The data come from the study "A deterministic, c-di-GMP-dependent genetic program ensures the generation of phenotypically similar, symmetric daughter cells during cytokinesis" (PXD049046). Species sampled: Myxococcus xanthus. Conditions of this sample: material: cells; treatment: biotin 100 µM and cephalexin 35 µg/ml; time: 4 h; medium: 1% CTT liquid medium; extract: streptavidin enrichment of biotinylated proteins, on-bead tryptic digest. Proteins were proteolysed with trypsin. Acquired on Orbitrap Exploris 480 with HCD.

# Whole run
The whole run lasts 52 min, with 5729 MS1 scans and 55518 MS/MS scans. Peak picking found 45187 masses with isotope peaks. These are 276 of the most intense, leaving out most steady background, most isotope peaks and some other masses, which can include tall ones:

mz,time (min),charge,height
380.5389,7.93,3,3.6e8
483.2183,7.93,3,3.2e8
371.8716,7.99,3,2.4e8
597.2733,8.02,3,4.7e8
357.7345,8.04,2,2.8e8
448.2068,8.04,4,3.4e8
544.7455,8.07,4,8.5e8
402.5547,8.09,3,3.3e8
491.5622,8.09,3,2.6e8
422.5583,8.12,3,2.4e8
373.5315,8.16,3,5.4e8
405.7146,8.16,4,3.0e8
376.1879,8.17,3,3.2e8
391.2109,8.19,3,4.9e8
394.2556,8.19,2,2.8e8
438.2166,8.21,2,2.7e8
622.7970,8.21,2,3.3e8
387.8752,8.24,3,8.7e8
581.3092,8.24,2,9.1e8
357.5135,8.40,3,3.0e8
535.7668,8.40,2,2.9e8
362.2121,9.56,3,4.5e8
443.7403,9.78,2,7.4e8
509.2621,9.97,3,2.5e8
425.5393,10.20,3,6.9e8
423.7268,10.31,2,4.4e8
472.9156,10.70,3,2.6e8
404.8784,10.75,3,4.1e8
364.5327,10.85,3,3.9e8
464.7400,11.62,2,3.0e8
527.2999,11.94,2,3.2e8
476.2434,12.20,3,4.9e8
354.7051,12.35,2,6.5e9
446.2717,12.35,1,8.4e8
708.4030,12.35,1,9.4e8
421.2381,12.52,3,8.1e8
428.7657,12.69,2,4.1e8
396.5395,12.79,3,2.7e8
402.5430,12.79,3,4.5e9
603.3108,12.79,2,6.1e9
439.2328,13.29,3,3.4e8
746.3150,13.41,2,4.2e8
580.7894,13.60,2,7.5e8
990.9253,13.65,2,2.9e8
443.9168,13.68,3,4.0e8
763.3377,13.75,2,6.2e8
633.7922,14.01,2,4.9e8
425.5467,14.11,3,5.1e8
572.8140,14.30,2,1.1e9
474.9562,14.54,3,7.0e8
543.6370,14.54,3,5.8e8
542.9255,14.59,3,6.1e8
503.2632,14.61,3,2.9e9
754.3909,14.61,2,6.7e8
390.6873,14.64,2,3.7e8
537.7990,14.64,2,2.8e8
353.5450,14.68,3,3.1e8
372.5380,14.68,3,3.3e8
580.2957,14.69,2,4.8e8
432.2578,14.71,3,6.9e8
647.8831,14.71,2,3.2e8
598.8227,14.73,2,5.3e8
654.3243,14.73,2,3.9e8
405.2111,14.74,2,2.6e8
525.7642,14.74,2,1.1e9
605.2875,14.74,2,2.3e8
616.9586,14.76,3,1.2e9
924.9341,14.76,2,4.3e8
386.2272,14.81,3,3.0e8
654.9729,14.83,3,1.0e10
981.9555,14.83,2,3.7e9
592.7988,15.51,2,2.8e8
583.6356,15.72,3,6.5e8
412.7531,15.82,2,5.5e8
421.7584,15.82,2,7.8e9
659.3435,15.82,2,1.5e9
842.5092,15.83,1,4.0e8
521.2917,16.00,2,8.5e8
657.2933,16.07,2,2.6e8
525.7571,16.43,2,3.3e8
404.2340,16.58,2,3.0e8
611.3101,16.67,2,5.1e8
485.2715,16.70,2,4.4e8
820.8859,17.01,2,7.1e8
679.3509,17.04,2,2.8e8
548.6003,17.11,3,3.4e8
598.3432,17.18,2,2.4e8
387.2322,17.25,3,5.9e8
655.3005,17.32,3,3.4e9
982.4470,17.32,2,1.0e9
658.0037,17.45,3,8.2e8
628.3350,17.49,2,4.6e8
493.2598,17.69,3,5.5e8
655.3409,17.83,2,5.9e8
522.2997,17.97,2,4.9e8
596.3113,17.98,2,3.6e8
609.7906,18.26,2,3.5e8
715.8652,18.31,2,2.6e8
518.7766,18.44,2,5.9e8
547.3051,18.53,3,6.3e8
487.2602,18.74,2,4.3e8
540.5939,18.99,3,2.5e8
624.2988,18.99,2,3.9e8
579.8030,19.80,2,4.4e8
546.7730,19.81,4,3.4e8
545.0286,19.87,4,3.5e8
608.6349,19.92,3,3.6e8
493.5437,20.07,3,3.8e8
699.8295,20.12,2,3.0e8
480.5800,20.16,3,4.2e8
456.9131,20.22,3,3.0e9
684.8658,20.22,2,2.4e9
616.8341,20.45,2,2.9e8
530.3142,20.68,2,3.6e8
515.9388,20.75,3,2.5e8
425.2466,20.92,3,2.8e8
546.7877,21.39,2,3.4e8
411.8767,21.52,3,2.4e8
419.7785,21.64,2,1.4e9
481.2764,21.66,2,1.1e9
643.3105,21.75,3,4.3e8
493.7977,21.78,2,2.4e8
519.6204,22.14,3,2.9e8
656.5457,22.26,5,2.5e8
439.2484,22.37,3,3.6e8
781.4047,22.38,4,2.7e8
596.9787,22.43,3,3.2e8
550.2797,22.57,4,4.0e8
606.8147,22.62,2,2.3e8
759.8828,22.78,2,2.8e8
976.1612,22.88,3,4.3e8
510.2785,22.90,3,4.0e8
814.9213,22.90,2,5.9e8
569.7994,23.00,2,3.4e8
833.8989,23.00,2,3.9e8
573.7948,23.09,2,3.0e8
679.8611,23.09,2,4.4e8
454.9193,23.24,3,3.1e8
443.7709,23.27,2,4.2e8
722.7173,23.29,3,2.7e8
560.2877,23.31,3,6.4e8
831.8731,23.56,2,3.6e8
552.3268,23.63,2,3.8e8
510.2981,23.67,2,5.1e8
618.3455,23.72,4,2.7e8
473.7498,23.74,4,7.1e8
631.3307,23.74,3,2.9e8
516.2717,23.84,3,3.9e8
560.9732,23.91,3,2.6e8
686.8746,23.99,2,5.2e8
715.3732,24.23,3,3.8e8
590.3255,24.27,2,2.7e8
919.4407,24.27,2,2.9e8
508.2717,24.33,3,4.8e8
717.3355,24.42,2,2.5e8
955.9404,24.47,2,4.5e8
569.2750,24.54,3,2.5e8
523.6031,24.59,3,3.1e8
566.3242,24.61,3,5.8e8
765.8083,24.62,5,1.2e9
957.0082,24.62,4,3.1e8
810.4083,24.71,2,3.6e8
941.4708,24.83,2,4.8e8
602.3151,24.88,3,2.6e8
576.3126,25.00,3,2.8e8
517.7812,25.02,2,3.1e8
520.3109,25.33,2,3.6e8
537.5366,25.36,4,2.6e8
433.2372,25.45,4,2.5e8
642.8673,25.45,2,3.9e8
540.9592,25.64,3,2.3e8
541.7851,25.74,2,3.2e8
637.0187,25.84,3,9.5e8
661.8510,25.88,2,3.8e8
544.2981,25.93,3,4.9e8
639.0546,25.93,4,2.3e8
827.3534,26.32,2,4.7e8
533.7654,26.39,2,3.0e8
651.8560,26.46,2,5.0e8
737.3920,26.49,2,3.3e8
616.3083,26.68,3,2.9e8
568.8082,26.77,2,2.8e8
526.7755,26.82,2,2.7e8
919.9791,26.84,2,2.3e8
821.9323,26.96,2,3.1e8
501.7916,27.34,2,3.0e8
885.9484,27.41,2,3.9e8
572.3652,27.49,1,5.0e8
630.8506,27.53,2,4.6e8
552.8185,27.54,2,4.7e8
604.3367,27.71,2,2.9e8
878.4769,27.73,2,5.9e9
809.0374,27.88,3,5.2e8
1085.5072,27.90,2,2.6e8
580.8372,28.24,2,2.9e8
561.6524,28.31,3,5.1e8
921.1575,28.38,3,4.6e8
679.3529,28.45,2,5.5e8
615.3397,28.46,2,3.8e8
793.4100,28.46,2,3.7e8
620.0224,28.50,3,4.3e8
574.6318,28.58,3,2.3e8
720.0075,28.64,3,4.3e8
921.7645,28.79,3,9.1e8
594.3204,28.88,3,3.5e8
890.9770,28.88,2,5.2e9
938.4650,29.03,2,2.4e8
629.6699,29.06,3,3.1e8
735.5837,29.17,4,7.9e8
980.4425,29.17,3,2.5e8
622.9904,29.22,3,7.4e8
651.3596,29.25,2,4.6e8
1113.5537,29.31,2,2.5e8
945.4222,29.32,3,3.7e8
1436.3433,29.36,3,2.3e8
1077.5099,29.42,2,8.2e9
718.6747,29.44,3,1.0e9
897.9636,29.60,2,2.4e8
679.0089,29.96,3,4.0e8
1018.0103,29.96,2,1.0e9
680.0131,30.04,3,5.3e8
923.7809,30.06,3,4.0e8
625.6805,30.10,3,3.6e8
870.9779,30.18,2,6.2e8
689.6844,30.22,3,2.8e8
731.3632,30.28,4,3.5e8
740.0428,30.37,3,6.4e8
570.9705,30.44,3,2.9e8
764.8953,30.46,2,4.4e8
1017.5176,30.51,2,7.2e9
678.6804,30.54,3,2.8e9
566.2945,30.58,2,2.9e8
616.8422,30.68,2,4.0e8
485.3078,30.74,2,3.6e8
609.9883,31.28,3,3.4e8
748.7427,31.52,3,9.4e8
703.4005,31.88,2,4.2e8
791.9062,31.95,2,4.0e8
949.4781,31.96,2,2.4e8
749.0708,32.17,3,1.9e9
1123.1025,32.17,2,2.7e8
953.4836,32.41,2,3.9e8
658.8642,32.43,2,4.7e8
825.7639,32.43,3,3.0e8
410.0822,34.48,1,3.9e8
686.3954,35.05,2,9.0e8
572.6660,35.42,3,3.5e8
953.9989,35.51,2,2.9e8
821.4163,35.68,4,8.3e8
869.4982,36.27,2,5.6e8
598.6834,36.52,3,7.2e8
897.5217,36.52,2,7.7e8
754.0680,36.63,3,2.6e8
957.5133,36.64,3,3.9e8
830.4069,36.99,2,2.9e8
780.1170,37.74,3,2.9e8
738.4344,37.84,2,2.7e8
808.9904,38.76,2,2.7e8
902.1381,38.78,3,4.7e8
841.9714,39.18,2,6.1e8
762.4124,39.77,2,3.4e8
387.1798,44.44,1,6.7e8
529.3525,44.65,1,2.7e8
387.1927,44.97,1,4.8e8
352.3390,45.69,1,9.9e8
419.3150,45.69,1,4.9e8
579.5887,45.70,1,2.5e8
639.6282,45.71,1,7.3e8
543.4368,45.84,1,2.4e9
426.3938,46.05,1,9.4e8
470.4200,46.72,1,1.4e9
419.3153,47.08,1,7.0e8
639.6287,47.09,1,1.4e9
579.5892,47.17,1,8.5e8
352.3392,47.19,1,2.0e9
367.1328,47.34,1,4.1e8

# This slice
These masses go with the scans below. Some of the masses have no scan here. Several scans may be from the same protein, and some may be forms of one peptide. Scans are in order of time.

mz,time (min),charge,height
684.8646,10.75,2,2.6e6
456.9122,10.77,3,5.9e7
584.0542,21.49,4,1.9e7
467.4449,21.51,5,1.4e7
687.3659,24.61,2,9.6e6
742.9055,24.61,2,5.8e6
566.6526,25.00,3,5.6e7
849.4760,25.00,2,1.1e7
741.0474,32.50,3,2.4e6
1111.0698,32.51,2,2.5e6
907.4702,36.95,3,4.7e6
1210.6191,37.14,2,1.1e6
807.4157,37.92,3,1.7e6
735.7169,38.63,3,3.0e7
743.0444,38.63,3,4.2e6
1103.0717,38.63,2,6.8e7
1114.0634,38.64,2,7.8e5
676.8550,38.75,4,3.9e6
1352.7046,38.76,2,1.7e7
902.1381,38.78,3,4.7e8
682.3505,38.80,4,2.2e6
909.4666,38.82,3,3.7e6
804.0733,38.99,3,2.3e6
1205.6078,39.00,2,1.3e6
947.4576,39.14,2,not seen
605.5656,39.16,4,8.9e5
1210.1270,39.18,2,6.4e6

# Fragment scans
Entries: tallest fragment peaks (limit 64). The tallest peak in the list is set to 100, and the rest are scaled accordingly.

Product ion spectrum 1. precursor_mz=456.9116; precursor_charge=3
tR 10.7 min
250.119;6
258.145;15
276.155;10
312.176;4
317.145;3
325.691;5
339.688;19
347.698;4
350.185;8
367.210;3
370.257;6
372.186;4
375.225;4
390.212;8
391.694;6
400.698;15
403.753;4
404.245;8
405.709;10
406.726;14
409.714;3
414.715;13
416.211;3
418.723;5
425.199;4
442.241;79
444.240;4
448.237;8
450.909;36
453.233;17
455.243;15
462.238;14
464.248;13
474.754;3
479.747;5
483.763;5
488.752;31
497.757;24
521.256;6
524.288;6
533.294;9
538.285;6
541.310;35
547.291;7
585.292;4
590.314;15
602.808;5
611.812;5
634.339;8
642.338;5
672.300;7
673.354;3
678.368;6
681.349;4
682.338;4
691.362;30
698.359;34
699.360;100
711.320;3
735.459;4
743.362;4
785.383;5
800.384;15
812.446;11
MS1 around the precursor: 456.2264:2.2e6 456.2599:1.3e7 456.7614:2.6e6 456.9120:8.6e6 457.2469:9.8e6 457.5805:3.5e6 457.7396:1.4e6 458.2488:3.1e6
Marked peaks: [(276.155, "y2 +EK"), (375.225, "y3 +V"), (533.294, "y5 +SA"), (590.314, "y6 +G"), (691.362, "y7 +T"), (414.715, "y8 2+ +H"), (464.248, "y9 2+ +V"), (442.241, "b4"), (541.310, "b5 +V"), (678.368, "b6 +H"), (339.688, "b6 2+"), (390.212, "b7 2+ +T"), (418.723, "b8 2+ +G"), (462.238, "b9 2+ +S"), (497.757, "b10 2+ +A"), (547.291, "b11 2+ +V"), (611.812, "b12 2+ +E"), (258.145, "y2-H2O"), (673.354, "y7-H2O"), (405.709, "y8-H2O 2+"), (455.243, "y9-H2O 2+"), (524.288, "b5-NH3"), (409.714, "b8-H2O 2+"), (453.233, "b9-H2O 2+"), (488.752, "b10-H2O 2+"), (538.285, "b11-H2O 2+"), (602.808, "b12-H2O 2+"), (450.909, "precursor-H2O 3+"), (317.145, "internal TGSA")]
Candidate sequences:
#1 RGIDVHTGSAVEK	99%
Protein: Dihydrolipoyl dehydrogenase (lpdA, Q1D4M9)

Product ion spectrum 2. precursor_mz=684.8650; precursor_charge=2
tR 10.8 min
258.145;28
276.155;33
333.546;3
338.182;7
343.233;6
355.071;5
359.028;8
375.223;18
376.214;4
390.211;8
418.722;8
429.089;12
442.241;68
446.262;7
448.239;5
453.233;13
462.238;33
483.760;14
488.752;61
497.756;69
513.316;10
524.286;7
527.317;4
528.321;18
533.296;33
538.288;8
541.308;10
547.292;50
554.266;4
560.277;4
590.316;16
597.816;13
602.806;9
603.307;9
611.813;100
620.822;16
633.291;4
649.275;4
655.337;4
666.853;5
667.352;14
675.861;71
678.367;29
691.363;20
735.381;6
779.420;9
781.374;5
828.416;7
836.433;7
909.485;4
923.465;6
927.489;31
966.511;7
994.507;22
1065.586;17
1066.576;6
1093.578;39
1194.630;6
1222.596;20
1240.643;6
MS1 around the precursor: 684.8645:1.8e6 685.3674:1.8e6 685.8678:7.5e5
The same neutral mass as scan 1, in a different charge state and at about the same time. Shared peaks include that scan's b10 2+, b11 2+, b12 2+, y2, y3, y5, y6 and y7.
Marked peaks: [(276.155, "y2 +EK"), (375.223, "y3 +V"), (446.262, "y4 +A"), (533.296, "y5 +S"), (590.316, "y6 +G"), (691.363, "y7 +T"), (828.416, "y8 +H"), (927.489, "y9 +V"), (442.241, "b4"), (541.308, "b5 +V"), (678.367, "b6 +H"), (779.420, "b7 +T"), (390.211, "b7 2+"), (836.433, "b8 +G"), (418.722, "b8 2+"), (923.465, "b9 +S"), (462.238, "b9 2+"), (994.507, "b10 +A"), (497.756, "b10 2+"), (1093.578, "b11 +V"), (547.292, "b11 2+"), (611.813, "b12 2+ +E"), (258.145, "y2-H2O"), (909.485, "y9-H2O"), (597.816, "y12-H2O 2+"), (524.286, "b5-NH3"), (453.233, "b9-H2O 2+"), (488.752, "b10-H2O 2+"), (538.288, "b11-H2O 2+"), (602.806, "b12-H2O 2+"), (513.316, "a5"), (966.511, "a10"), (1065.586, "a11"), (675.861, "precursor-H2O 2+"), (338.182, "internal VHT"), (603.307, "b12-H2O 2+ M+1")]
Candidate sequences:
#1 RGIDVHTGSAVEK	99%
Protein: Dihydrolipoyl dehydrogenase (lpdA, Q1D4M9)

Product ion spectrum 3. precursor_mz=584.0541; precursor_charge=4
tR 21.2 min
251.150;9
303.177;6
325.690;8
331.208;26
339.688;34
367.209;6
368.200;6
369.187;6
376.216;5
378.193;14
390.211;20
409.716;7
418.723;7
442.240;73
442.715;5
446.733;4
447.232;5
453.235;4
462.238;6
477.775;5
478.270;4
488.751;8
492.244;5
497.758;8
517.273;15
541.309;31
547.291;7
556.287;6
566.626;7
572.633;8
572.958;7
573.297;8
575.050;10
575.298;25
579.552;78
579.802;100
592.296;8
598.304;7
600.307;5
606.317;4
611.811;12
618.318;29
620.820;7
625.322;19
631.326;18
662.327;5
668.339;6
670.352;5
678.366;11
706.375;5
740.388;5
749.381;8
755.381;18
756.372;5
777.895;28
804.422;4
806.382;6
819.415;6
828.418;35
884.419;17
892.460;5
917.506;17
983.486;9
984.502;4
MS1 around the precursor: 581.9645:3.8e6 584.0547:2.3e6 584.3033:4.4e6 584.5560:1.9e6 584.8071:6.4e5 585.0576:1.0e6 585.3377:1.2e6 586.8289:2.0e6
Against scan 2, the neutral mass is about 964.47 Da heavier. Shared peaks include that scan's b5, b6, b7 2+, b8 2+, b9 2+, b10 2+, b11 2+ and b12 2+.
Marked peaks: [(331.208, "y3 +GVR"), (517.273, "y5 +AD"), (618.318, "y6 +T"), (755.381, "y7 +H"), (378.193, "y7 2+"), (884.419, "y8 +E"), (442.715, "y8 2+"), (983.486, "y9 +V"), (492.244, "y9 2+"), (620.820, "y11 2+ +EK"), (670.352, "y12 2+ +V"), (447.232, "y12 3+"), (749.381, "y14 2+ +SA"), (777.895, "y15 2+ +G"), (828.418, "y16 2+ +T"), (598.304, "y17 3+ +H"), (631.326, "y18 3+ +V"), (442.240, "b4"), (541.309, "b5 +V"), (678.366, "b6 +H"), (339.688, "b6 2+"), (390.211, "b7 2+ +T"), (418.723, "b8 2+ +G"), (462.238, "b9 2+ +S"), (497.758, "b10 2+ +A"), (547.291, "b11 2+ +V"), (611.811, "b12 2+ +E"), (572.633, "b16 3+"), (606.317, "b17 3+ +T"), (668.339, "b19 3+ +AD"), (600.307, "y6-H2O"), (369.187, "y7-H2O 2+"), (740.388, "y14-H2O 2+"), (819.415, "b8-NH3"), (409.716, "b8-H2O 2+"), (453.235, "b9-H2O 2+"), (488.751, "b10-H2O 2+"), (579.552, "precursor-H2O 4+"), (579.802, "precursor-NH3 4+")]
Candidate sequences:
#1 RGIDVHTGSAVEKVEHTADGVR	99%
Protein: Dihydrolipoyl dehydrogenase (lpdA, Q1D4M9)

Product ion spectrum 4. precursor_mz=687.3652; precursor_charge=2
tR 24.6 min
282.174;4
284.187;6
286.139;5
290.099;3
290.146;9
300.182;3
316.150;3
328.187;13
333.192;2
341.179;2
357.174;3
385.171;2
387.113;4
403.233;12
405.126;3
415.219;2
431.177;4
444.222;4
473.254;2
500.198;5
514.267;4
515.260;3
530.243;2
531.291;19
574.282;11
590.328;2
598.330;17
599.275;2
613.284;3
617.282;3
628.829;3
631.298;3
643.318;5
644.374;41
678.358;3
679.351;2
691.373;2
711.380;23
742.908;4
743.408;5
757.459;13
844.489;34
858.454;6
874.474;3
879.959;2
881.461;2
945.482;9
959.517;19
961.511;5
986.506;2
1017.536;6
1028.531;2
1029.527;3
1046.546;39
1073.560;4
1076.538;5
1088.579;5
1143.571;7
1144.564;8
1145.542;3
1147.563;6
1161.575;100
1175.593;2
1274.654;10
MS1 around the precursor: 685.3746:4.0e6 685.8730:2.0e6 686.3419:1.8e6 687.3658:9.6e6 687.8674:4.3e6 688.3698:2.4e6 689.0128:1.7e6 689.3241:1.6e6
Marked peaks: [(290.146, "y2 +DR"), (403.233, "y3 +I"), (531.291, "y4 +Q"), (644.374, "y5 +L"), (757.459, "y6 +I"), (844.489, "y7 +S"), (959.517, "y8 +D"), (1046.546, "y9 +S"), (1161.575, "y10 +N[Deamidated]"), (1274.654, "y11 +L"), (328.187, "b3 +VLN[Deamidated]"), (415.219, "b4 +S"), (530.243, "b5 +D"), (617.282, "b6 +S"), (514.267, "y4-NH3"), (1028.531, "y9-H2O"), (1029.527, "y9-NH3"), (515.260, "y9-NH3 2+"), (1143.571, "y10-H2O"), (1144.564, "y10-NH3"), (628.829, "y11-H2O 2+"), (599.275, "b6-H2O"), (678.358, "precursor-H2O 2+"), (290.099, "internal SDS"), (316.150, "internal LN[Deamidated]S"), (357.174, "internal QID"), (405.126, "internal N[Deamidated]SDS"), (431.177, "internal LN[Deamidated]SD")]
Candidate sequences:
#1 VLN[Deamidated]SDSILQIDR	99%
Protein: Dihydrolipoyl dehydrogenase (lpdA, Q1D4M9)

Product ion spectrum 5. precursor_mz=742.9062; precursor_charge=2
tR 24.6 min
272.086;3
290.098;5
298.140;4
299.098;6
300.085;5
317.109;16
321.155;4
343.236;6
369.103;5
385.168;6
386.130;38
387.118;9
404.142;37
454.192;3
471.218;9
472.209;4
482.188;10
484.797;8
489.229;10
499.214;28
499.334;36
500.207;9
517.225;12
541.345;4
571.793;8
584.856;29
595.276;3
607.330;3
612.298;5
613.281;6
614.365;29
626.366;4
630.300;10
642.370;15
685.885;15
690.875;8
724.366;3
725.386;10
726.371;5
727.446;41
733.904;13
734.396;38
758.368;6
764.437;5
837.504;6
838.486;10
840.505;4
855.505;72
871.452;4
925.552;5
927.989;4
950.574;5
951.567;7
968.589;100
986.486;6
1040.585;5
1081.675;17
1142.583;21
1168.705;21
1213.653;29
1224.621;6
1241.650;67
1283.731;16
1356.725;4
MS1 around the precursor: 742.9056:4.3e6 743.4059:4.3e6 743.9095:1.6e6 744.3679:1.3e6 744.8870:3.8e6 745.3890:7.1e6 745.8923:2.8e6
Marked peaks: [(343.236, "y3 +VPK"), (499.334, "y4 +R"), (614.365, "y5 +D"), (727.446, "y6 +I"), (855.505, "y7 +Q"), (968.589, "y8 +L"), (484.797, "y8 2+"), (1081.675, "y9 +I"), (541.345, "y9 2+"), (1168.705, "y10 +S"), (584.856, "y10 2+"), (1283.731, "y11 +D"), (642.370, "y11 2+"), (685.885, "y12 2+ +S"), (317.109, "b3 +NSD"), (404.142, "b4 +S"), (517.225, "b5 +I"), (758.368, "b7 +LQ"), (871.452, "b8 +I"), (986.486, "b9 +D"), (1142.583, "b10 +R"), (571.793, "b10 2+"), (1241.650, "b11 +V"), (838.486, "y7-NH3"), (950.574, "y8-H2O"), (951.567, "y8-NH3"), (299.098, "b3-H2O"), (300.085, "b3-NH3"), (386.130, "b4-H2O"), (387.118, "b4-NH3"), (499.214, "b5-H2O"), (612.298, "b6-H2O"), (613.281, "b6-NH3"), (1224.621, "b11-NH3"), (489.229, "a5"), (1213.653, "a11"), (733.904, "precursor-H2O 2+"), (734.396, "precursor-NH3 2+"), (272.086, "internal SDS-H2O"), (290.098, "internal SDS")]
Candidate sequences:
#1 NSDSILQIDRVPK	99%
Protein: Dihydrolipoyl dehydrogenase (lpdA, Q1D4M9)

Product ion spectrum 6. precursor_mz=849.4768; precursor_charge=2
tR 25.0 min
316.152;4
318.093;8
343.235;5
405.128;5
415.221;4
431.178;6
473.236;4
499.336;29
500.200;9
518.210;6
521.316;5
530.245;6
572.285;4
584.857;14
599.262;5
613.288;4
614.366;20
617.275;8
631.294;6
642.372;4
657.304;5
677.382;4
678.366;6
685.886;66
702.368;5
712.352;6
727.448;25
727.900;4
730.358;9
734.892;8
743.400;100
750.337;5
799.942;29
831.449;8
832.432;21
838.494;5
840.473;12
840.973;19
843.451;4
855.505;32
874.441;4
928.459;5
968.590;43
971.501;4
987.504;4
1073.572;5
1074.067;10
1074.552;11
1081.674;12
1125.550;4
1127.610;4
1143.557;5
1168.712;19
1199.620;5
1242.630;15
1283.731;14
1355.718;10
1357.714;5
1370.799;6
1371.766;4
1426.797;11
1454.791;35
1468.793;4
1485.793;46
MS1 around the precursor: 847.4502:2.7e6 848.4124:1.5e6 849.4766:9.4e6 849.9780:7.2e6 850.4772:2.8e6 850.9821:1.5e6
Relative to scan 4, the neutral mass is about 324.22 Da heavier. Shared peaks include that scan's b4, b5 and b6. Moved by the same mass: that scan's y2 to 614.366 (y5 here), y3 to 727.448 (y6 here), y4 to 855.505 (y7 here), y5 to 968.590 (y8 here), y6 to 1081.674 (y9 here).
Marked peaks: [(343.235, "y3 +VPK"), (499.336, "y4 +R"), (614.366, "y5 +D"), (727.448, "y6 +I"), (855.505, "y7 +Q"), (968.590, "y8 +L"), (1081.674, "y9 +I"), (1168.712, "y10 +S"), (584.857, "y10 2+"), (1283.731, "y11 +D"), (642.372, "y11 2+"), (685.886, "y12 2+ +S"), (1485.793, "y13 +N[Deamidated]"), (743.400, "y13 2+"), (799.942, "y14 2+ +L"), (415.221, "b4"), (530.245, "b5 +D"), (617.275, "b6 +S"), (730.358, "b7 +I"), (843.451, "b8 +L"), (971.501, "b9 +Q"), (1199.620, "b11 +ID"), (1355.718, "b12 +R"), (678.366, "b12 2+"), (1454.791, "b13 +V"), (727.900, "b13 2+"), (677.382, "y12-NH3 2+"), (734.892, "y13-NH3 2+"), (599.262, "b6-H2O"), (712.352, "b7-H2O"), (702.368, "a7"), (1426.797, "a13"), (840.473, "precursor-H2O 2+"), (840.973, "precursor-NH3 2+"), (316.152, "internal LN[Deamidated]S"), (318.093, "internal N[Deamidated]SD"), (405.128, "internal N[Deamidated]SDS"), (431.178, "internal LN[Deamidated]SD")]
Candidate sequences:
#1 VLN[Deamidated]SDSILQIDRVPK	98%
Protein: Dihydrolipoyl dehydrogenase (lpdA, Q1D4M9)

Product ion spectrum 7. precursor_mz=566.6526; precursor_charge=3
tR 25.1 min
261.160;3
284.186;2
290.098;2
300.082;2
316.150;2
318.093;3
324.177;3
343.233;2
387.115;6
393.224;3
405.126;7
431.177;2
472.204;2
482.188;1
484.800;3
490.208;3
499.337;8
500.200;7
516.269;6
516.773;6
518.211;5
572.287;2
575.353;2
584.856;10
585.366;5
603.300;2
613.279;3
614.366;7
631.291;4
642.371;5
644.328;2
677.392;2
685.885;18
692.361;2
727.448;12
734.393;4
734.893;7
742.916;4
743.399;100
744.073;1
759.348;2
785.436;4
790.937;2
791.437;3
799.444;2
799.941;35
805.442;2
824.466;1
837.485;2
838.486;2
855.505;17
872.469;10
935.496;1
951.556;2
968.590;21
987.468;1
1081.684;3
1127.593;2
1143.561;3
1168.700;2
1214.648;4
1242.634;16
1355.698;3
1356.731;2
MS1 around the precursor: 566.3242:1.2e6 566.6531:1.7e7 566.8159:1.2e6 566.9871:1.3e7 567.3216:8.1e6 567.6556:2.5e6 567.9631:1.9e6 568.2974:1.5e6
The same neutral mass as scan 6, in a different charge state and at about the same time. Recurring here: scan 6's y8, y9, y10, y10 2+, y11 2+, y12 2+, y13 2+ and y14 2+.
Marked peaks: [(343.233, "y3 +VPK"), (499.337, "y4 +R"), (614.366, "y5 +D"), (727.448, "y6 +I"), (855.505, "y7 +Q"), (968.590, "y8 +L"), (484.800, "y8 2+"), (1081.684, "y9 +I"), (1168.700, "y10 +S"), (584.856, "y10 2+"), (642.371, "y11 2+ +D"), (685.885, "y12 2+ +S"), (743.399, "y13 2+ +N[Deamidated]"), (799.941, "y14 2+ +L"), (838.486, "y7-NH3"), (951.556, "y8-NH3"), (734.393, "y13-H2O 2+"), (734.893, "y13-NH3 2+"), (790.937, "y14-H2O 2+"), (290.098, "internal SDS"), (300.082, "internal N[Deamidated]SD-H2O"), (316.150, "internal LN[Deamidated]S"), (318.093, "internal N[Deamidated]SD"), (405.126, "internal N[Deamidated]SDS"), (431.177, "internal LN[Deamidated]SD"), (791.437, "y14-H2O 2+ M+1")]
Candidate sequences:
#1 VLN[Deamidated]SDSILQIDRVPK	99%
Protein: Dihydrolipoyl dehydrogenase (lpdA, Q1D4M9)

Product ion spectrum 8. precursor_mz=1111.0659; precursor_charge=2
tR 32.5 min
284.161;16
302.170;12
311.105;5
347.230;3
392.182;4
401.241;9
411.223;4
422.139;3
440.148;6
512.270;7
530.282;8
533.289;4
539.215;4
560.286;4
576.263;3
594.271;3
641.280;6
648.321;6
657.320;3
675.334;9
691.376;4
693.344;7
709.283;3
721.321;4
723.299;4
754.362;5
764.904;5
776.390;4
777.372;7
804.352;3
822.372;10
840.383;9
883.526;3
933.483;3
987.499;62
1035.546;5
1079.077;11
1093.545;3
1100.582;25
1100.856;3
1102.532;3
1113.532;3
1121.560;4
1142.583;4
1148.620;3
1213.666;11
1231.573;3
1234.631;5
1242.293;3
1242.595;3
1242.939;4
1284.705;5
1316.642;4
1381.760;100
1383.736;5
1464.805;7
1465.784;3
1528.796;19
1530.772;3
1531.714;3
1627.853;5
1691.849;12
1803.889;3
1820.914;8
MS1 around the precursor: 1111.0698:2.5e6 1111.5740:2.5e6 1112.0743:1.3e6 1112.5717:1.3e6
Marked peaks: [(347.230, "y3 +ISK"), (533.289, "y5 +AD"), (648.321, "y6 +D"), (777.372, "y7 +E"), (987.499, "y9 +PI"), (1100.582, "y10 +L"), (1213.666, "y11 +L"), (1284.705, "y12 +A"), (1381.760, "y13 +P"), (691.376, "y13 2+"), (1528.796, "y14 +M[Oxidation]"), (764.904, "y14 2+"), (1691.849, "y15 +Y"), (1820.914, "y16 +E"), (302.170, "b3 +TSI"), (401.241, "b4 +V"), (530.282, "b5 +E"), (693.344, "b6 +Y"), (840.383, "b7 +M[Oxidation]"), (1121.560, "b10 +PAL"), (1234.631, "b11 +L"), (1627.853, "y15-CH4SO"), (1803.889, "y16-NH3"), (284.161, "b3-H2O"), (512.270, "b5-H2O"), (675.334, "b6-H2O"), (822.372, "b7-H2O"), (1079.077, "precursor-CH4SO 2+"), (311.105, "internal YM[Oxidation]"), (392.182, "internal VEY"), (422.139, "internal EYM[Oxidation]-H2O"), (440.148, "internal EYM[Oxidation]"), (539.215, "internal VEYM[Oxidation]"), (641.280, "internal PIEDAD")]
Candidate sequences:
#1 TSIVEYM[Oxidation]PALLPIEDADISK	99%
Protein: Dihydrolipoyl dehydrogenase (lpdA, Q1D4M9)

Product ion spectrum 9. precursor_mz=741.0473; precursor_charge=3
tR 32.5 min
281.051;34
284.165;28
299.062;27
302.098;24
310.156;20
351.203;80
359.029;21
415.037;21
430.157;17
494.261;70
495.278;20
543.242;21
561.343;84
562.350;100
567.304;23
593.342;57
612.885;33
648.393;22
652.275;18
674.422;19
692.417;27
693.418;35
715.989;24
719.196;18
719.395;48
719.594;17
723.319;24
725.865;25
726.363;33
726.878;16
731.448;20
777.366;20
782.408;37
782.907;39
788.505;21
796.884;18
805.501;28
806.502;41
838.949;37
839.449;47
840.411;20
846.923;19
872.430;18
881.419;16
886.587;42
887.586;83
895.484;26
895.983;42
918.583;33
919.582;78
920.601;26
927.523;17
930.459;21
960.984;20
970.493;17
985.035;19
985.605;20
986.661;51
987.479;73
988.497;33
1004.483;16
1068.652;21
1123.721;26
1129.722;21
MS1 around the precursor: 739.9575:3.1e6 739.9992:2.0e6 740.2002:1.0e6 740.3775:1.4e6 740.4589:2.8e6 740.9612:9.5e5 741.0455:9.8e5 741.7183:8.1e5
Marked peaks: [(777.366, "y7"), (494.261, "y9 2+ +PI"), (872.430, "y8-H2O"), (284.165, "b3-H2O")]
Candidate sequences:
#1 TSIVEYM[Oxidation]PALLPIEDADISK	60%
Protein: Dihydrolipoyl dehydrogenase (lpdA, Q1D4M9), if the peptide is right

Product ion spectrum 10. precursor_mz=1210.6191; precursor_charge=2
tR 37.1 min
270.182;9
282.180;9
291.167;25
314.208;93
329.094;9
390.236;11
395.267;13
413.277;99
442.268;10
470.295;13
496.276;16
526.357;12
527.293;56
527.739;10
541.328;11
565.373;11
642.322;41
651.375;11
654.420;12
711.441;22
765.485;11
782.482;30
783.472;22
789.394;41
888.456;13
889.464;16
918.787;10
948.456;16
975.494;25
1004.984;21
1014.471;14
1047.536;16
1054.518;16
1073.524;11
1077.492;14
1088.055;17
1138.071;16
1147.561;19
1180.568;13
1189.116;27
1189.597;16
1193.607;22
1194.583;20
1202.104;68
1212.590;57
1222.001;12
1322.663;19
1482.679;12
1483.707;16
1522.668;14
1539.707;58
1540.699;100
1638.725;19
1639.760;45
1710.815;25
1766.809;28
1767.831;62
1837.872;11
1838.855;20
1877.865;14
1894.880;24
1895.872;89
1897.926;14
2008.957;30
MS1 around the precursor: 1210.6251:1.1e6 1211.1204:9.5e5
Marked peaks: [(291.167, "y3 +GSK"), (390.236, "y4 +V"), (527.293, "y5 +H"), (642.322, "y6 +N[Deamidated]"), (789.394, "y7 +F"), (888.456, "y8 +V"), (975.494, "y9 +S"), (1193.607, "y11 +FA"), (1322.663, "y12 +E"), (1482.679, "y13 +C[Carbamidomethyl]"), (1539.707, "y14 +G"), (1766.809, "y17 +GAV"), (1837.872, "y18 +A"), (1894.880, "y19 +G"), (314.208, "b3 +SII"), (413.277, "b4 +V"), (526.357, "b5 +L"), (654.420, "b7 +GA"), (711.441, "b8 +G"), (782.482, "b9 +A"), (1522.668, "y14-NH3"), (1877.865, "y19-NH3"), (395.267, "b4-H2O"), (565.373, "b6-H2O"), (1202.104, "precursor-NH3 2+"), (270.182, "internal VLG"), (1540.699, "y14 M+1")]
Candidate sequences:
#1 SIIVLGAGAVGC[Carbamidomethyl]EFASVFN[Deamidated]HVGSK	99%
Protein: Dihydrolipoyl dehydrogenase (lpdA, Q1D4M9)

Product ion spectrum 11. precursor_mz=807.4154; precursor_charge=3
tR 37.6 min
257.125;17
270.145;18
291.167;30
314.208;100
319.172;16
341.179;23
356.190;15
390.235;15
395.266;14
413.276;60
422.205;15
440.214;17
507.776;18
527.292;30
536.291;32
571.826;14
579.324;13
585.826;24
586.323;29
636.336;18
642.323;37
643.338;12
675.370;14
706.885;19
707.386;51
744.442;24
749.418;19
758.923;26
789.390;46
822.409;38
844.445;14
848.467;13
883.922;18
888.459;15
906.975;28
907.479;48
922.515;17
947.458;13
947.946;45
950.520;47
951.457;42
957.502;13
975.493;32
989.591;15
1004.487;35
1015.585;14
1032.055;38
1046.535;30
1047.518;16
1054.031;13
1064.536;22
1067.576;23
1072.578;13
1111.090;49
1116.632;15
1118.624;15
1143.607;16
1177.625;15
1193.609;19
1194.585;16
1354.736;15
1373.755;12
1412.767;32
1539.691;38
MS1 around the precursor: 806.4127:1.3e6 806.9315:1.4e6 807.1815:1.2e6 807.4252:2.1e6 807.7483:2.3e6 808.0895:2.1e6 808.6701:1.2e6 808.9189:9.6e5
The same neutral mass as scan 10, in a different charge state. Recurring here: that scan's y4, y5, y6, y7, y8, y9, y11 and y14.
Marked peaks: [(291.167, "y3 +GSK"), (390.235, "y4 +V"), (527.292, "y5 +H"), (642.323, "y6 +N[Deamidated]"), (789.390, "y7 +F"), (888.459, "y8 +V"), (975.493, "y9 +S"), (1046.535, "y10 +A"), (1193.609, "y11 +F"), (1539.691, "y14 +GC[Carbamidomethyl]E"), (883.922, "y17 2+ +GAV"), (947.946, "y19 2+ +GA"), (1004.487, "y20 2+ +L"), (1054.031, "y21 2+ +V"), (314.208, "b3 +SII"), (413.276, "b4 +V"), (395.266, "b4-H2O"), (257.125, "internal GAGA")]
Candidate sequences:
#1 SIIVLGAGAVGC[Carbamidomethyl]EFASVFN[Deamidated]HVGSK	99%
Protein: Dihydrolipoyl dehydrogenase (lpdA, Q1D4M9)

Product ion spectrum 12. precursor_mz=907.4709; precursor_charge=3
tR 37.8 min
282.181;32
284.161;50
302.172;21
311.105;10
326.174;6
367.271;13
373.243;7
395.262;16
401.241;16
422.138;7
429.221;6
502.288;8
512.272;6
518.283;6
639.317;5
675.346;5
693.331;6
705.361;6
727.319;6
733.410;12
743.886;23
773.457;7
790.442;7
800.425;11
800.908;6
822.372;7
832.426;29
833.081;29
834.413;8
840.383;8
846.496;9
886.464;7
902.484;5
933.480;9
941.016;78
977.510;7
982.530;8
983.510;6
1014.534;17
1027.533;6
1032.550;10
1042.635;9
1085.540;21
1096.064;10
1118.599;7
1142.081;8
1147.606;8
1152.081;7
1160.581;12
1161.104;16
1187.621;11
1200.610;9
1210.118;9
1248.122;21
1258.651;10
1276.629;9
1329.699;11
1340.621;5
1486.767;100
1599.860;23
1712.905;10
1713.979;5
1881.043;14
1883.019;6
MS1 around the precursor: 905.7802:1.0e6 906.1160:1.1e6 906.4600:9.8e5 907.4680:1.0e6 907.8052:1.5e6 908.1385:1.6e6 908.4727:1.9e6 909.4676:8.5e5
Relative to scan 8, the neutral mass is about 499.27 Da heavier. The peaks in common include that scan's b3, b4 and b7. Shifted by that mass: that scan's y3 to 846.496 (y7 here), y5 to 1032.550 (y9 here), y7 to 1276.629 (y11 here), y9 to 1486.767 (y13 here), y10 to 1599.860 (y14 here).
Marked peaks: [(518.283, "y4"), (733.410, "y6 +SK"), (846.496, "y7 +I"), (1032.550, "y9 +AD"), (1276.629, "y11 +ED"), (1486.767, "y13 +PI"), (743.886, "y13 2+"), (1599.860, "y14 +L"), (800.425, "y14 2+"), (941.016, "y17 2+ +PAL"), (1014.534, "y18 2+ +M[Oxidation]"), (1096.064, "y19 2+ +Y"), (1160.581, "y20 2+ +E"), (1210.118, "y21 2+ +V"), (302.172, "b3 +TSI"), (401.241, "b4 +V"), (840.383, "b7 +EYM[Oxidation]"), (982.530, "y18-CH4SO 2+"), (1152.081, "y20-NH3 2+"), (284.161, "b3-H2O"), (512.272, "b5-H2O"), (822.372, "b7-H2O"), (373.243, "a4"), (282.181, "internal PAL"), (311.105, "internal YM[Oxidation]"), (429.221, "internal M[Oxidation]PAL")]
Candidate sequences:
#1 TSIVEYM[Oxidation]PALLPIEDADISKELEK	99%
Protein: Dihydrolipoyl dehydrogenase (lpdA, Q1D4M9)

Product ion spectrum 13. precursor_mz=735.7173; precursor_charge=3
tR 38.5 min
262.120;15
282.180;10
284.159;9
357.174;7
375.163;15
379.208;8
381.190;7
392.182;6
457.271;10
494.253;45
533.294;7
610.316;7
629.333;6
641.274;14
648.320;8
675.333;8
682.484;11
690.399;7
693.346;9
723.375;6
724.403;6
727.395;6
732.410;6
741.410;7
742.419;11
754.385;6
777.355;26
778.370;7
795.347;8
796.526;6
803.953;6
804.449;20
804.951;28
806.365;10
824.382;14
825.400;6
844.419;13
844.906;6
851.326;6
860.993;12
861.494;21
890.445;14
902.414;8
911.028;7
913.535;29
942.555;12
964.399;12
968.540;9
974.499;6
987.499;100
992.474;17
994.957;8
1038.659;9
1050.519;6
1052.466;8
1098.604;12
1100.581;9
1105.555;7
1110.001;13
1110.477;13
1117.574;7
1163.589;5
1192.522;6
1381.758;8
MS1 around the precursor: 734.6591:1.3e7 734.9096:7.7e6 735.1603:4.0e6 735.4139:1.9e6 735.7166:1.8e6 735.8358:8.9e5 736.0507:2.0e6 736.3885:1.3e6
Against scan 8, the neutral mass is about 15.99 Da lighter. Shared peaks include scan 8's b6, y5, y6, y7, y9, y10 and y13. Moved by the same mass: that scan's b7 to 824.382, b10 to 1105.555.
Marked peaks: [(533.294, "y5"), (648.320, "y6 +D"), (777.355, "y7 +E"), (890.445, "y8 +I"), (987.499, "y9 +P"), (494.253, "y9 2+"), (1100.581, "y10 +L"), (1381.758, "y13 +PAL"), (693.346, "b6"), (824.382, "b7 +M"), (992.474, "b9 +PA"), (1105.555, "b10 +L"), (284.159, "b3-H2O"), (675.333, "b6-H2O"), (282.180, "internal PAL"), (392.182, "internal VEY"), (641.274, "internal PIEDAD")]
Candidate sequences:
#1 TSIVEYMPALLPIEDADISK	90%
Protein: Dihydrolipoyl dehydrogenase (lpdA, Q1D4M9)

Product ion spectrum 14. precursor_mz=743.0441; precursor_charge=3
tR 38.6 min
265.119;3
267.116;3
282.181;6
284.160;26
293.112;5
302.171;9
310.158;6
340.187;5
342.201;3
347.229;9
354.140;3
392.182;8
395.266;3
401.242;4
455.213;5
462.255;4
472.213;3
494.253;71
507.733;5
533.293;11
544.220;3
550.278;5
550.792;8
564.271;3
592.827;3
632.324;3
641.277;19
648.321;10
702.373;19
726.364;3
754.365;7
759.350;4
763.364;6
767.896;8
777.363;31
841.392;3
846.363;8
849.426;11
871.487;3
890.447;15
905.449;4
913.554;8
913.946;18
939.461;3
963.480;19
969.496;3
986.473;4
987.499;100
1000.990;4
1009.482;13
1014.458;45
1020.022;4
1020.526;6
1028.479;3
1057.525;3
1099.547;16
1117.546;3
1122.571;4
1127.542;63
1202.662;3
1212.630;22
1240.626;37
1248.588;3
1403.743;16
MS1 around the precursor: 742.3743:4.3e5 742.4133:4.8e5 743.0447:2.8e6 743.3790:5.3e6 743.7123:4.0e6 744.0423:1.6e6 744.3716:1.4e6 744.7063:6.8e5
Marked peaks: no assignments
Candidate sequences: no confident match

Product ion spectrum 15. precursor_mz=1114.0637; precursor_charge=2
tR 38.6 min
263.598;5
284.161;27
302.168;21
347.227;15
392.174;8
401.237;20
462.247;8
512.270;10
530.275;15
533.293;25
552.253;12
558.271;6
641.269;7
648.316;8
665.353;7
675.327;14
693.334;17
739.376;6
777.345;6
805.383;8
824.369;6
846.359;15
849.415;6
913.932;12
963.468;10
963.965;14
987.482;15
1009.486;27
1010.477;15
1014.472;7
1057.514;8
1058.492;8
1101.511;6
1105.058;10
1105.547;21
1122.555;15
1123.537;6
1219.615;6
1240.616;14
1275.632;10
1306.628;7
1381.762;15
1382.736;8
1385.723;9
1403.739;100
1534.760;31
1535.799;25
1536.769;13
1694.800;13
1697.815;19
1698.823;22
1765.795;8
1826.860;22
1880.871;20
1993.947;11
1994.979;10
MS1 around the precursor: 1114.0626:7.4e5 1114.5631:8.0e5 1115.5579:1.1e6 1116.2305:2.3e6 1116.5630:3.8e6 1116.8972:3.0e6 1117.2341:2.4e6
Marked peaks: no assignments
Candidate sequences: none found

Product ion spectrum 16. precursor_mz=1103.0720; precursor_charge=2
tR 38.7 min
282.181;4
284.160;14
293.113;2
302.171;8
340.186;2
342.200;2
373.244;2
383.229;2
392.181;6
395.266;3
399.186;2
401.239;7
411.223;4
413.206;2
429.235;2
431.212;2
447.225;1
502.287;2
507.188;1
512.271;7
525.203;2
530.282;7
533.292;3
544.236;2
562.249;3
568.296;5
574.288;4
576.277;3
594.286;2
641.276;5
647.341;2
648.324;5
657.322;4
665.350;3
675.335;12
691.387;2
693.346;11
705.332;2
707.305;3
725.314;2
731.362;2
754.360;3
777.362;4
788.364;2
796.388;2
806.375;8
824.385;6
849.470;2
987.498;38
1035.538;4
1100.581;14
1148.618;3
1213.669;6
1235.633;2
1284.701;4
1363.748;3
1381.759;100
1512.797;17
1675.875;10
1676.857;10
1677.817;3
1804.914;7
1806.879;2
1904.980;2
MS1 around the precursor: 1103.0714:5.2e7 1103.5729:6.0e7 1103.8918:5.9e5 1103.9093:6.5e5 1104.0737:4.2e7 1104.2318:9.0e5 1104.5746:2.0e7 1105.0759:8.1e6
Same neutral mass as scan 13, at another charge and at about the same time. Recurring here: scan 13's b6, b7, y5, y6, y7, y9, y10 and y13.
Marked peaks: [(533.292, "y5"), (648.324, "y6 +D"), (777.362, "y7 +E"), (987.498, "y9 +PI"), (1100.581, "y10 +L"), (1213.669, "y11 +L"), (1284.701, "y12 +A"), (1381.759, "y13 +P"), (691.387, "y13 2+"), (1512.797, "y14 +M"), (1675.875, "y15 +Y"), (1804.914, "y16 +E"), (302.171, "b3 +TSI"), (401.239, "b4 +V"), (530.282, "b5 +E"), (693.346, "b6 +Y"), (824.385, "b7 +M"), (1363.748, "y13-H2O"), (284.160, "b3-H2O"), (383.229, "b4-H2O"), (512.271, "b5-H2O"), (675.335, "b6-H2O"), (806.375, "b7-H2O"), (373.244, "a4"), (502.287, "a5"), (665.350, "a6"), (796.388, "a7"), (282.181, "internal PAL"), (293.113, "internal EY"), (340.186, "internal PIE"), (342.200, "internal IVE"), (392.181, "internal VEY"), (395.266, "internal PALL"), (429.235, "internal SIVE"), (641.276, "internal PIEDAD")]
Candidate sequences:
#1 TSIVEYMPALLPIEDADISK	99%
Protein: Dihydrolipoyl dehydrogenase (lpdA, Q1D4M9)

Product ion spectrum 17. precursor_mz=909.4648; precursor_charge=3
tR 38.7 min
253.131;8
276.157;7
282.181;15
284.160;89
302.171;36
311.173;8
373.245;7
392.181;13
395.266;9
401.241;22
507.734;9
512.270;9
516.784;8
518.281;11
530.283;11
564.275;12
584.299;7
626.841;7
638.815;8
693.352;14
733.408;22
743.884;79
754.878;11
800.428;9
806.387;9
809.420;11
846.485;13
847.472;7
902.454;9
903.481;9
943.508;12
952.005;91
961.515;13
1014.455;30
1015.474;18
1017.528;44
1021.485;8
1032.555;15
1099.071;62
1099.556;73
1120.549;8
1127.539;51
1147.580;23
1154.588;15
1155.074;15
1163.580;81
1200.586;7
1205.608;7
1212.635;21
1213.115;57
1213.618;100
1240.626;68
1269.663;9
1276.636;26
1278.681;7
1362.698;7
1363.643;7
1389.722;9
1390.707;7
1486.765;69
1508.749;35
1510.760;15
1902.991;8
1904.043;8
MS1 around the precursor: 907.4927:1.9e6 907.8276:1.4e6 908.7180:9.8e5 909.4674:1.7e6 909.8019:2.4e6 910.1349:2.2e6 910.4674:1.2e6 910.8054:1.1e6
Marked peaks: no assignments
Candidate sequences: unknown

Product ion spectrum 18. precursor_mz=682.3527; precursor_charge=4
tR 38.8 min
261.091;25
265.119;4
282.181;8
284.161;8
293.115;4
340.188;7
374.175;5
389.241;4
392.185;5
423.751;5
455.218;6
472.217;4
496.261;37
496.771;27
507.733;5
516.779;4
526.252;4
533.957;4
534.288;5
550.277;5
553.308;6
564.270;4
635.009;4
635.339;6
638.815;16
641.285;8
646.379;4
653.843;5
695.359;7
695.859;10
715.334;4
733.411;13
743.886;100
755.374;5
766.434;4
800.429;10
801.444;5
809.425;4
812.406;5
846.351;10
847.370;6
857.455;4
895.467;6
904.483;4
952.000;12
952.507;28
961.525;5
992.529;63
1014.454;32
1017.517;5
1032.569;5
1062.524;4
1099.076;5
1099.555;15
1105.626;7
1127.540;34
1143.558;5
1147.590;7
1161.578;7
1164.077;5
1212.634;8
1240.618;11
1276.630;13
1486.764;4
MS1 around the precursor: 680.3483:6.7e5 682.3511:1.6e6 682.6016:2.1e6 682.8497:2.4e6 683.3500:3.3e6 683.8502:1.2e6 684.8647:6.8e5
Marked peaks: no assignments
Candidate sequences: unknown

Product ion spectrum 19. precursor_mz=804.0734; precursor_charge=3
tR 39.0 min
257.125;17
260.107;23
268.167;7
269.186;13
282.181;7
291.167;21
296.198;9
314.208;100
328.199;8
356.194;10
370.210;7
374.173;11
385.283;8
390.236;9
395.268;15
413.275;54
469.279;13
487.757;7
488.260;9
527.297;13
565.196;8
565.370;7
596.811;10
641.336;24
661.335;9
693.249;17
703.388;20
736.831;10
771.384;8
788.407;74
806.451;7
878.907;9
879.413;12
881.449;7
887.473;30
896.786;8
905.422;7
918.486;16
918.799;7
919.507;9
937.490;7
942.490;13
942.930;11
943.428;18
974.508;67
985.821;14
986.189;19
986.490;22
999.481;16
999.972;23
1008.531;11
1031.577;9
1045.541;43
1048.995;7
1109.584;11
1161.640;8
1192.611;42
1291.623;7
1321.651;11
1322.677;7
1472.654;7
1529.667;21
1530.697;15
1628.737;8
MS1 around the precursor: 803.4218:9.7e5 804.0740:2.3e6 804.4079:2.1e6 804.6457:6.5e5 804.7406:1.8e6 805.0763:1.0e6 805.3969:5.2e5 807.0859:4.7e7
Compared with scan 10, the neutral mass is about 10.03 Da lighter. The peaks in common include scan 10's b3, b4, y3, y4 and y5. Shifted by that mass: scan 10's y13 to 1472.654, y14 to 1529.667.
Marked peaks: [(291.167, "y3 +GSK"), (390.236, "y4 +V"), (527.297, "y5 +H"), (641.336, "y6 +N"), (788.407, "y7 +F"), (887.473, "y8 +V"), (974.508, "y9 +S"), (487.757, "y9 2+"), (1045.541, "y10 +A"), (1192.611, "y11 +F"), (596.811, "y11 2+"), (1321.651, "y12 +E"), (661.335, "y12 2+"), (1472.654, "y13 +C[Trioxidation]"), (736.831, "y13 2+"), (1529.667, "y14 +G"), (1628.737, "y15 +V"), (878.907, "y17 2+ +GA"), (942.930, "y19 2+ +GA"), (999.481, "y20 2+ +L"), (1048.995, "y21 2+ +V"), (314.208, "b3 +SII"), (413.275, "b4 +V"), (771.384, "y7-NH3"), (905.422, "y18-H2O 2+"), (296.198, "b3-H2O"), (395.268, "b4-H2O"), (565.370, "b6-H2O"), (385.283, "a4"), (257.125, "internal GAGA"), (879.413, "y17 2+ M+1"), (943.428, "y19 2+ M+1")]
Candidate sequences:
#1 SIIVLGAGAVGC[Trioxidation]EFASVFNHVGSK	90%
Protein: Dihydrolipoyl dehydrogenase (lpdA, Q1D4M9)

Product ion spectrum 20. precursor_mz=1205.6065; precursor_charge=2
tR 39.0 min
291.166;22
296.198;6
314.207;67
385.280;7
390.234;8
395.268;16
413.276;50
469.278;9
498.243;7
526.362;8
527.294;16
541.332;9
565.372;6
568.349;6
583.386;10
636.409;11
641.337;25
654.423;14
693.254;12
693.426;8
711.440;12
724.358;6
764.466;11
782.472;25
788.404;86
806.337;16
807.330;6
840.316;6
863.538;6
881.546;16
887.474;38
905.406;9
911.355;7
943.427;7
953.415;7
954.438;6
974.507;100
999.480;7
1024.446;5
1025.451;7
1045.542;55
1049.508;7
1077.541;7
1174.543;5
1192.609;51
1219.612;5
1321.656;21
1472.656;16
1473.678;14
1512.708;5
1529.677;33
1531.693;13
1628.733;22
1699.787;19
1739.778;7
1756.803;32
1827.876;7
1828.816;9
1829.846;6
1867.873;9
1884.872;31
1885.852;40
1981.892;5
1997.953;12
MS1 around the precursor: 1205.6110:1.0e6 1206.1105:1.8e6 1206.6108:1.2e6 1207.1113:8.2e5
The same neutral mass as scan 19, in a different charge state and at about the same time. Recurring here: that scan's y9, y10, y11, y12, y13, y14, y15 and y20 2+.
Marked peaks: [(291.166, "y3 +GSK"), (390.234, "y4 +V"), (527.294, "y5 +H"), (641.337, "y6 +N"), (788.404, "y7 +F"), (887.474, "y8 +V"), (974.507, "y9 +S"), (1045.542, "y10 +A"), (1192.609, "y11 +F"), (1321.656, "y12 +E"), (1472.656, "y13 +C[Trioxidation]"), (1529.677, "y14 +G"), (1628.733, "y15 +V"), (1699.787, "y16 +A"), (1756.803, "y17 +G"), (1884.872, "y19 +GA"), (1997.953, "y20 +L"), (999.480, "y20 2+"), (314.207, "b3 +SII"), (413.276, "b4 +V"), (526.362, "b5 +L"), (583.386, "b6 +G"), (654.423, "b7 +A"), (711.440, "b8 +G"), (782.472, "b9 +A"), (881.546, "b10 +V"), (1739.778, "y17-NH3"), (905.406, "y18-H2O 2+"), (296.198, "b3-H2O"), (395.268, "b4-H2O"), (565.372, "b6-H2O"), (636.409, "b7-H2O"), (693.426, "b8-H2O"), (764.466, "b9-H2O"), (863.538, "b10-H2O"), (385.280, "a4"), (498.243, "internal VFNH")]
Candidate sequences:
#1 SIIVLGAGAVGC[Trioxidation]EFASVFNHVGSK	90%
Protein: Dihydrolipoyl dehydrogenase (lpdA, Q1D4M9)

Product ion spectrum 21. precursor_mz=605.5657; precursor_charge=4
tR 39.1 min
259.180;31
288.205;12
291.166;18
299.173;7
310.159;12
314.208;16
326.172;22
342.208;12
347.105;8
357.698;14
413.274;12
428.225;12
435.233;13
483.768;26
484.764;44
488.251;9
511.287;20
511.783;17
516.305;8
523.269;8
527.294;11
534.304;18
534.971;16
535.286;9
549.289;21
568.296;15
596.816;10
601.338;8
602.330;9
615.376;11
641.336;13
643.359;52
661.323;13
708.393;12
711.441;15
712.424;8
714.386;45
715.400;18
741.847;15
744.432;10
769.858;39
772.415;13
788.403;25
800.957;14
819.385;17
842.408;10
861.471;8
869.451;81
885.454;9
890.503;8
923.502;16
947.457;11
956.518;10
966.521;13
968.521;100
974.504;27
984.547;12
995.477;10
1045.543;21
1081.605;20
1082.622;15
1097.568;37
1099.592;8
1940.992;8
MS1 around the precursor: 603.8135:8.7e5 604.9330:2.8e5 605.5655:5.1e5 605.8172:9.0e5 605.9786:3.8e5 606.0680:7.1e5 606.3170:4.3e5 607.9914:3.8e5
Against scan 10, this peptide measures about 0.99 Da lighter. Recurring here: that scan's b3, b4, b8, y3 and y5. Shifted by that mass: scan 10's y6 to 641.336, y7 to 788.403, y9 to 974.504.
Marked peaks: [(291.166, "y3 +GSK"), (527.294, "y5 +HV"), (641.336, "y6 +N"), (788.403, "y7 +F"), (974.504, "y9 +SV"), (1045.543, "y10 +A"), (523.269, "y10 2+"), (596.816, "y11 2+ +F"), (661.323, "y12 2+ +E"), (769.858, "y14 2+ +GC[Carbamidomethyl]"), (819.385, "y15 2+ +V"), (947.457, "y19 2+"), (314.208, "b3 +SII"), (413.274, "b4 +V"), (711.441, "b8"), (869.451, "y8-H2O"), (435.233, "y8-H2O 2+"), (995.477, "y20-NH3 2+"), (299.173, "internal LGAG"), (347.105, "internal GC[Carbamidomethyl]E")]
Candidate sequences:
#1 SIIVLGAGAVGC[Carbamidomethyl]EFASVFNHVGSK	98%
Protein: Dihydrolipoyl dehydrogenase (lpdA, Q1D4M9)

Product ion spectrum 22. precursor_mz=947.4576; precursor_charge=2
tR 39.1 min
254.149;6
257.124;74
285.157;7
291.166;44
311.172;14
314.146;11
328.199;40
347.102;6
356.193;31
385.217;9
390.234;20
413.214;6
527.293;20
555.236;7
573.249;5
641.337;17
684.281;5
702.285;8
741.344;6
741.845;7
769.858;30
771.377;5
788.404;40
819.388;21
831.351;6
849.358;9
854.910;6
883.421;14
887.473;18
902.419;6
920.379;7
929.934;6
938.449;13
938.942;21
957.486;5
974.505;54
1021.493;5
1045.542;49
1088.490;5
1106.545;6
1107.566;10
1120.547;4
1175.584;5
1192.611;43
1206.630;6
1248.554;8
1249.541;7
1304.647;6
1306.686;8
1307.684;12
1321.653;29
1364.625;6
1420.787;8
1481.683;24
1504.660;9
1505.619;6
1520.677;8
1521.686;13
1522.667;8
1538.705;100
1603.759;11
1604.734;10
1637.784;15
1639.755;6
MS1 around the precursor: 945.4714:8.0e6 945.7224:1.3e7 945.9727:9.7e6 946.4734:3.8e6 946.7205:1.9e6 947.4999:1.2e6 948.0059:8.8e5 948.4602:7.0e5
Relative to scan 21, this peptide measures about 525.33 Da lighter. Shared peaks include scan 21's y3, y5, y6, y7, y9, y10, y14 2+ and y15 2+.
Marked peaks: [(291.166, "y3 +GSK"), (390.234, "y4 +V"), (527.293, "y5 +H"), (641.337, "y6 +N"), (788.404, "y7 +F"), (887.473, "y8 +V"), (974.505, "y9 +S"), (1045.542, "y10 +A"), (1192.611, "y11 +F"), (1321.653, "y12 +E"), (1481.683, "y13 +C[Carbamidomethyl]"), (741.344, "y13 2+"), (1538.705, "y14 +G"), (769.858, "y14 2+"), (1637.784, "y15 +V"), (819.388, "y15 2+"), (854.910, "y16 2+ +A"), (883.421, "y17 2+ +G"), (257.124, "b4"), (356.193, "b5 +V"), (413.214, "b6 +G"), (573.249, "b7 +C[Carbamidomethyl]"), (702.285, "b8 +E"), (849.358, "b9 +F"), (1504.660, "b15"), (771.377, "y7-NH3"), (957.486, "y9-NH3"), (1175.584, "y11-NH3"), (1521.686, "y14-NH3"), (555.236, "b7-H2O"), (684.281, "b8-H2O"), (831.351, "b9-H2O"), (1088.490, "b12-H2O"), (328.199, "a5"), (385.217, "a6"), (938.449, "precursor-H2O 2+"), (938.942, "precursor-NH3 2+"), (285.157, "internal GAVG"), (347.102, "internal GC[Carbamidomethyl]E"), (741.845, "y13 2+ M+1")]
Candidate sequences:
#1 GAGAVGC[Carbamidomethyl]EFASVFNHVGSK	90%
Protein: Dihydrolipoyl dehydrogenase (lpdA, Q1D4M9)

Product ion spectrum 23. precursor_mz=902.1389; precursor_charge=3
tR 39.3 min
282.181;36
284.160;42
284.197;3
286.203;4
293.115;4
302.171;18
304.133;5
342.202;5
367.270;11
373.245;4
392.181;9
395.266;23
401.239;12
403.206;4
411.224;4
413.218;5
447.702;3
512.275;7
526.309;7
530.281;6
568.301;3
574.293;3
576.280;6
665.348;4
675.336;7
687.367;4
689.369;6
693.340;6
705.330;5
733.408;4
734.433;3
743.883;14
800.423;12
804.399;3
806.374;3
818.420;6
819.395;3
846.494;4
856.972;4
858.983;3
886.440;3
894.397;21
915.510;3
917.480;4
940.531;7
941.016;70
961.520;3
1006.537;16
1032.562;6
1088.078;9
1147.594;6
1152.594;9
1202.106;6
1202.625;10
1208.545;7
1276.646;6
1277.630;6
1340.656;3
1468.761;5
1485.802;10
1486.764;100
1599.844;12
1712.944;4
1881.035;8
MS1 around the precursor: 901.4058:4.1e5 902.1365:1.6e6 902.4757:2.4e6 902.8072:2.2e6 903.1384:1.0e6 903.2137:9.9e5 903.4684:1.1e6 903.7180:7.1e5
Relative to scan 12, the neutral mass is about 16.00 Da lighter. Shared peaks include scan 12's y7, y9, y11, y13, y13 2+, y14, y14 2+ and y17 2+. Moved by the same mass, divided by the ion's charge: that scan's y18 2+ to 1006.537, y19 2+ to 1088.078, y20 2+ to 1152.594, y21 2+ to 1202.106.
Marked peaks: [(733.408, "y6"), (846.494, "y7 +I"), (961.520, "y8 +D"), (1032.562, "y9 +A"), (1147.594, "y10 +D"), (574.293, "y10 2+"), (1276.646, "y11 +E"), (1486.764, "y13 +PI"), (743.883, "y13 2+"), (1599.844, "y14 +L"), (800.423, "y14 2+"), (1712.944, "y15 +L"), (856.972, "y15 2+"), (1881.035, "y17 +PA"), (941.016, "y17 2+"), (1006.537, "y18 2+ +M"), (1088.078, "y19 2+ +Y"), (1152.594, "y20 2+ +E"), (1202.106, "y21 2+ +V"), (302.171, "b3 +TSI"), (401.239, "b4 +V"), (530.281, "b5 +E"), (693.340, "b6 +Y"), (1468.761, "y13-H2O"), (284.160, "b3-H2O"), (512.275, "b5-H2O"), (675.336, "b6-H2O"), (806.374, "b7-H2O"), (373.245, "a4"), (665.348, "a6"), (282.181, "internal PAL"), (293.115, "internal EY"), (342.202, "internal IVE"), (392.181, "internal VEY"), (395.266, "internal PALL")]
Candidate sequences:
#1 TSIVEYMPALLPIEDADISKELEK	99%
Protein: Dihydrolipoyl dehydrogenase (lpdA, Q1D4M9)

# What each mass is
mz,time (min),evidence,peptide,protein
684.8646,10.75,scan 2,RGIDVHTGSAVEK,lpdA
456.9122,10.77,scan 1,RGIDVHTGSAVEK,lpdA
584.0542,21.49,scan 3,RGIDVHTGSAVEKVEHTADGVR,lpdA
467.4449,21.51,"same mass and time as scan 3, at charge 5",RGIDVHTGSAVEKVEHTADGVR,lpdA
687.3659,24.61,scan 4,VLN[Deamidated]SDSILQIDR,lpdA
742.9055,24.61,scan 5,NSDSILQIDRVPK,lpdA
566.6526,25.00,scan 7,VLN[Deamidated]SDSILQIDRVPK,lpdA
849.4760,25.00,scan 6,VLN[Deamidated]SDSILQIDRVPK,lpdA
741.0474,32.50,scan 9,TSIVEYM[Oxidation]PALLPIEDADISK (uncertain),"lpdA, if the peptide is right"
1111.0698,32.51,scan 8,TSIVEYM[Oxidation]PALLPIEDADISK,lpdA
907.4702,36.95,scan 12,TSIVEYM[Oxidation]PALLPIEDADISKELEK,lpdA
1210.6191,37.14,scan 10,SIIVLGAGAVGC[Carbamidomethyl]EFASVFN[Deamidated]HVGSK,lpdA
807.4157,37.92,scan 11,SIIVLGAGAVGC[Carbamidomethyl]EFASVFN[Deamidated]HVGSK,lpdA
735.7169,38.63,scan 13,TSIVEYMPALLPIEDADISK,lpdA
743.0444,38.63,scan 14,unassigned,-
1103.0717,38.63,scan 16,TSIVEYMPALLPIEDADISK,lpdA
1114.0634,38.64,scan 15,unassigned,-
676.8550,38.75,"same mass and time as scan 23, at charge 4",TSIVEYMPALLPIEDADISKELEK,lpdA
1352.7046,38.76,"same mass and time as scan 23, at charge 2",TSIVEYMPALLPIEDADISKELEK,lpdA
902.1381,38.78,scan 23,TSIVEYMPALLPIEDADISKELEK,lpdA
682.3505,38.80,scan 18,unassigned,-
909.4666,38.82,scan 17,unassigned,-
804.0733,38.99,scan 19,SIIVLGAGAVGC[Trioxidation]EFASVFNHVGSK,lpdA
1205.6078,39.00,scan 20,SIIVLGAGAVGC[Trioxidation]EFASVFNHVGSK,lpdA
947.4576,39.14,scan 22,GAGAVGC[Carbamidomethyl]EFASVFNHVGSK,lpdA
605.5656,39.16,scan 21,SIIVLGAGAVGC[Carbamidomethyl]EFASVFNHVGSK,lpdA
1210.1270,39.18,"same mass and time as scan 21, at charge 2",SIIVLGAGAVGC[Carbamidomethyl]EFASVFNHVGSK,lpdA

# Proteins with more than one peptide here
- Scans 1, 2, 3, 4, 5, 6, 7, 8, 10, 11, 12, 13, 16, 19, 20, 21, 22 and 23: 9 peptides of Dihydrolipoyl dehydrogenase (lpdA, Q1D4M9). These scans cover residues 161-223 and 228-249 of its 465 residues. Scan 9 may belong here too.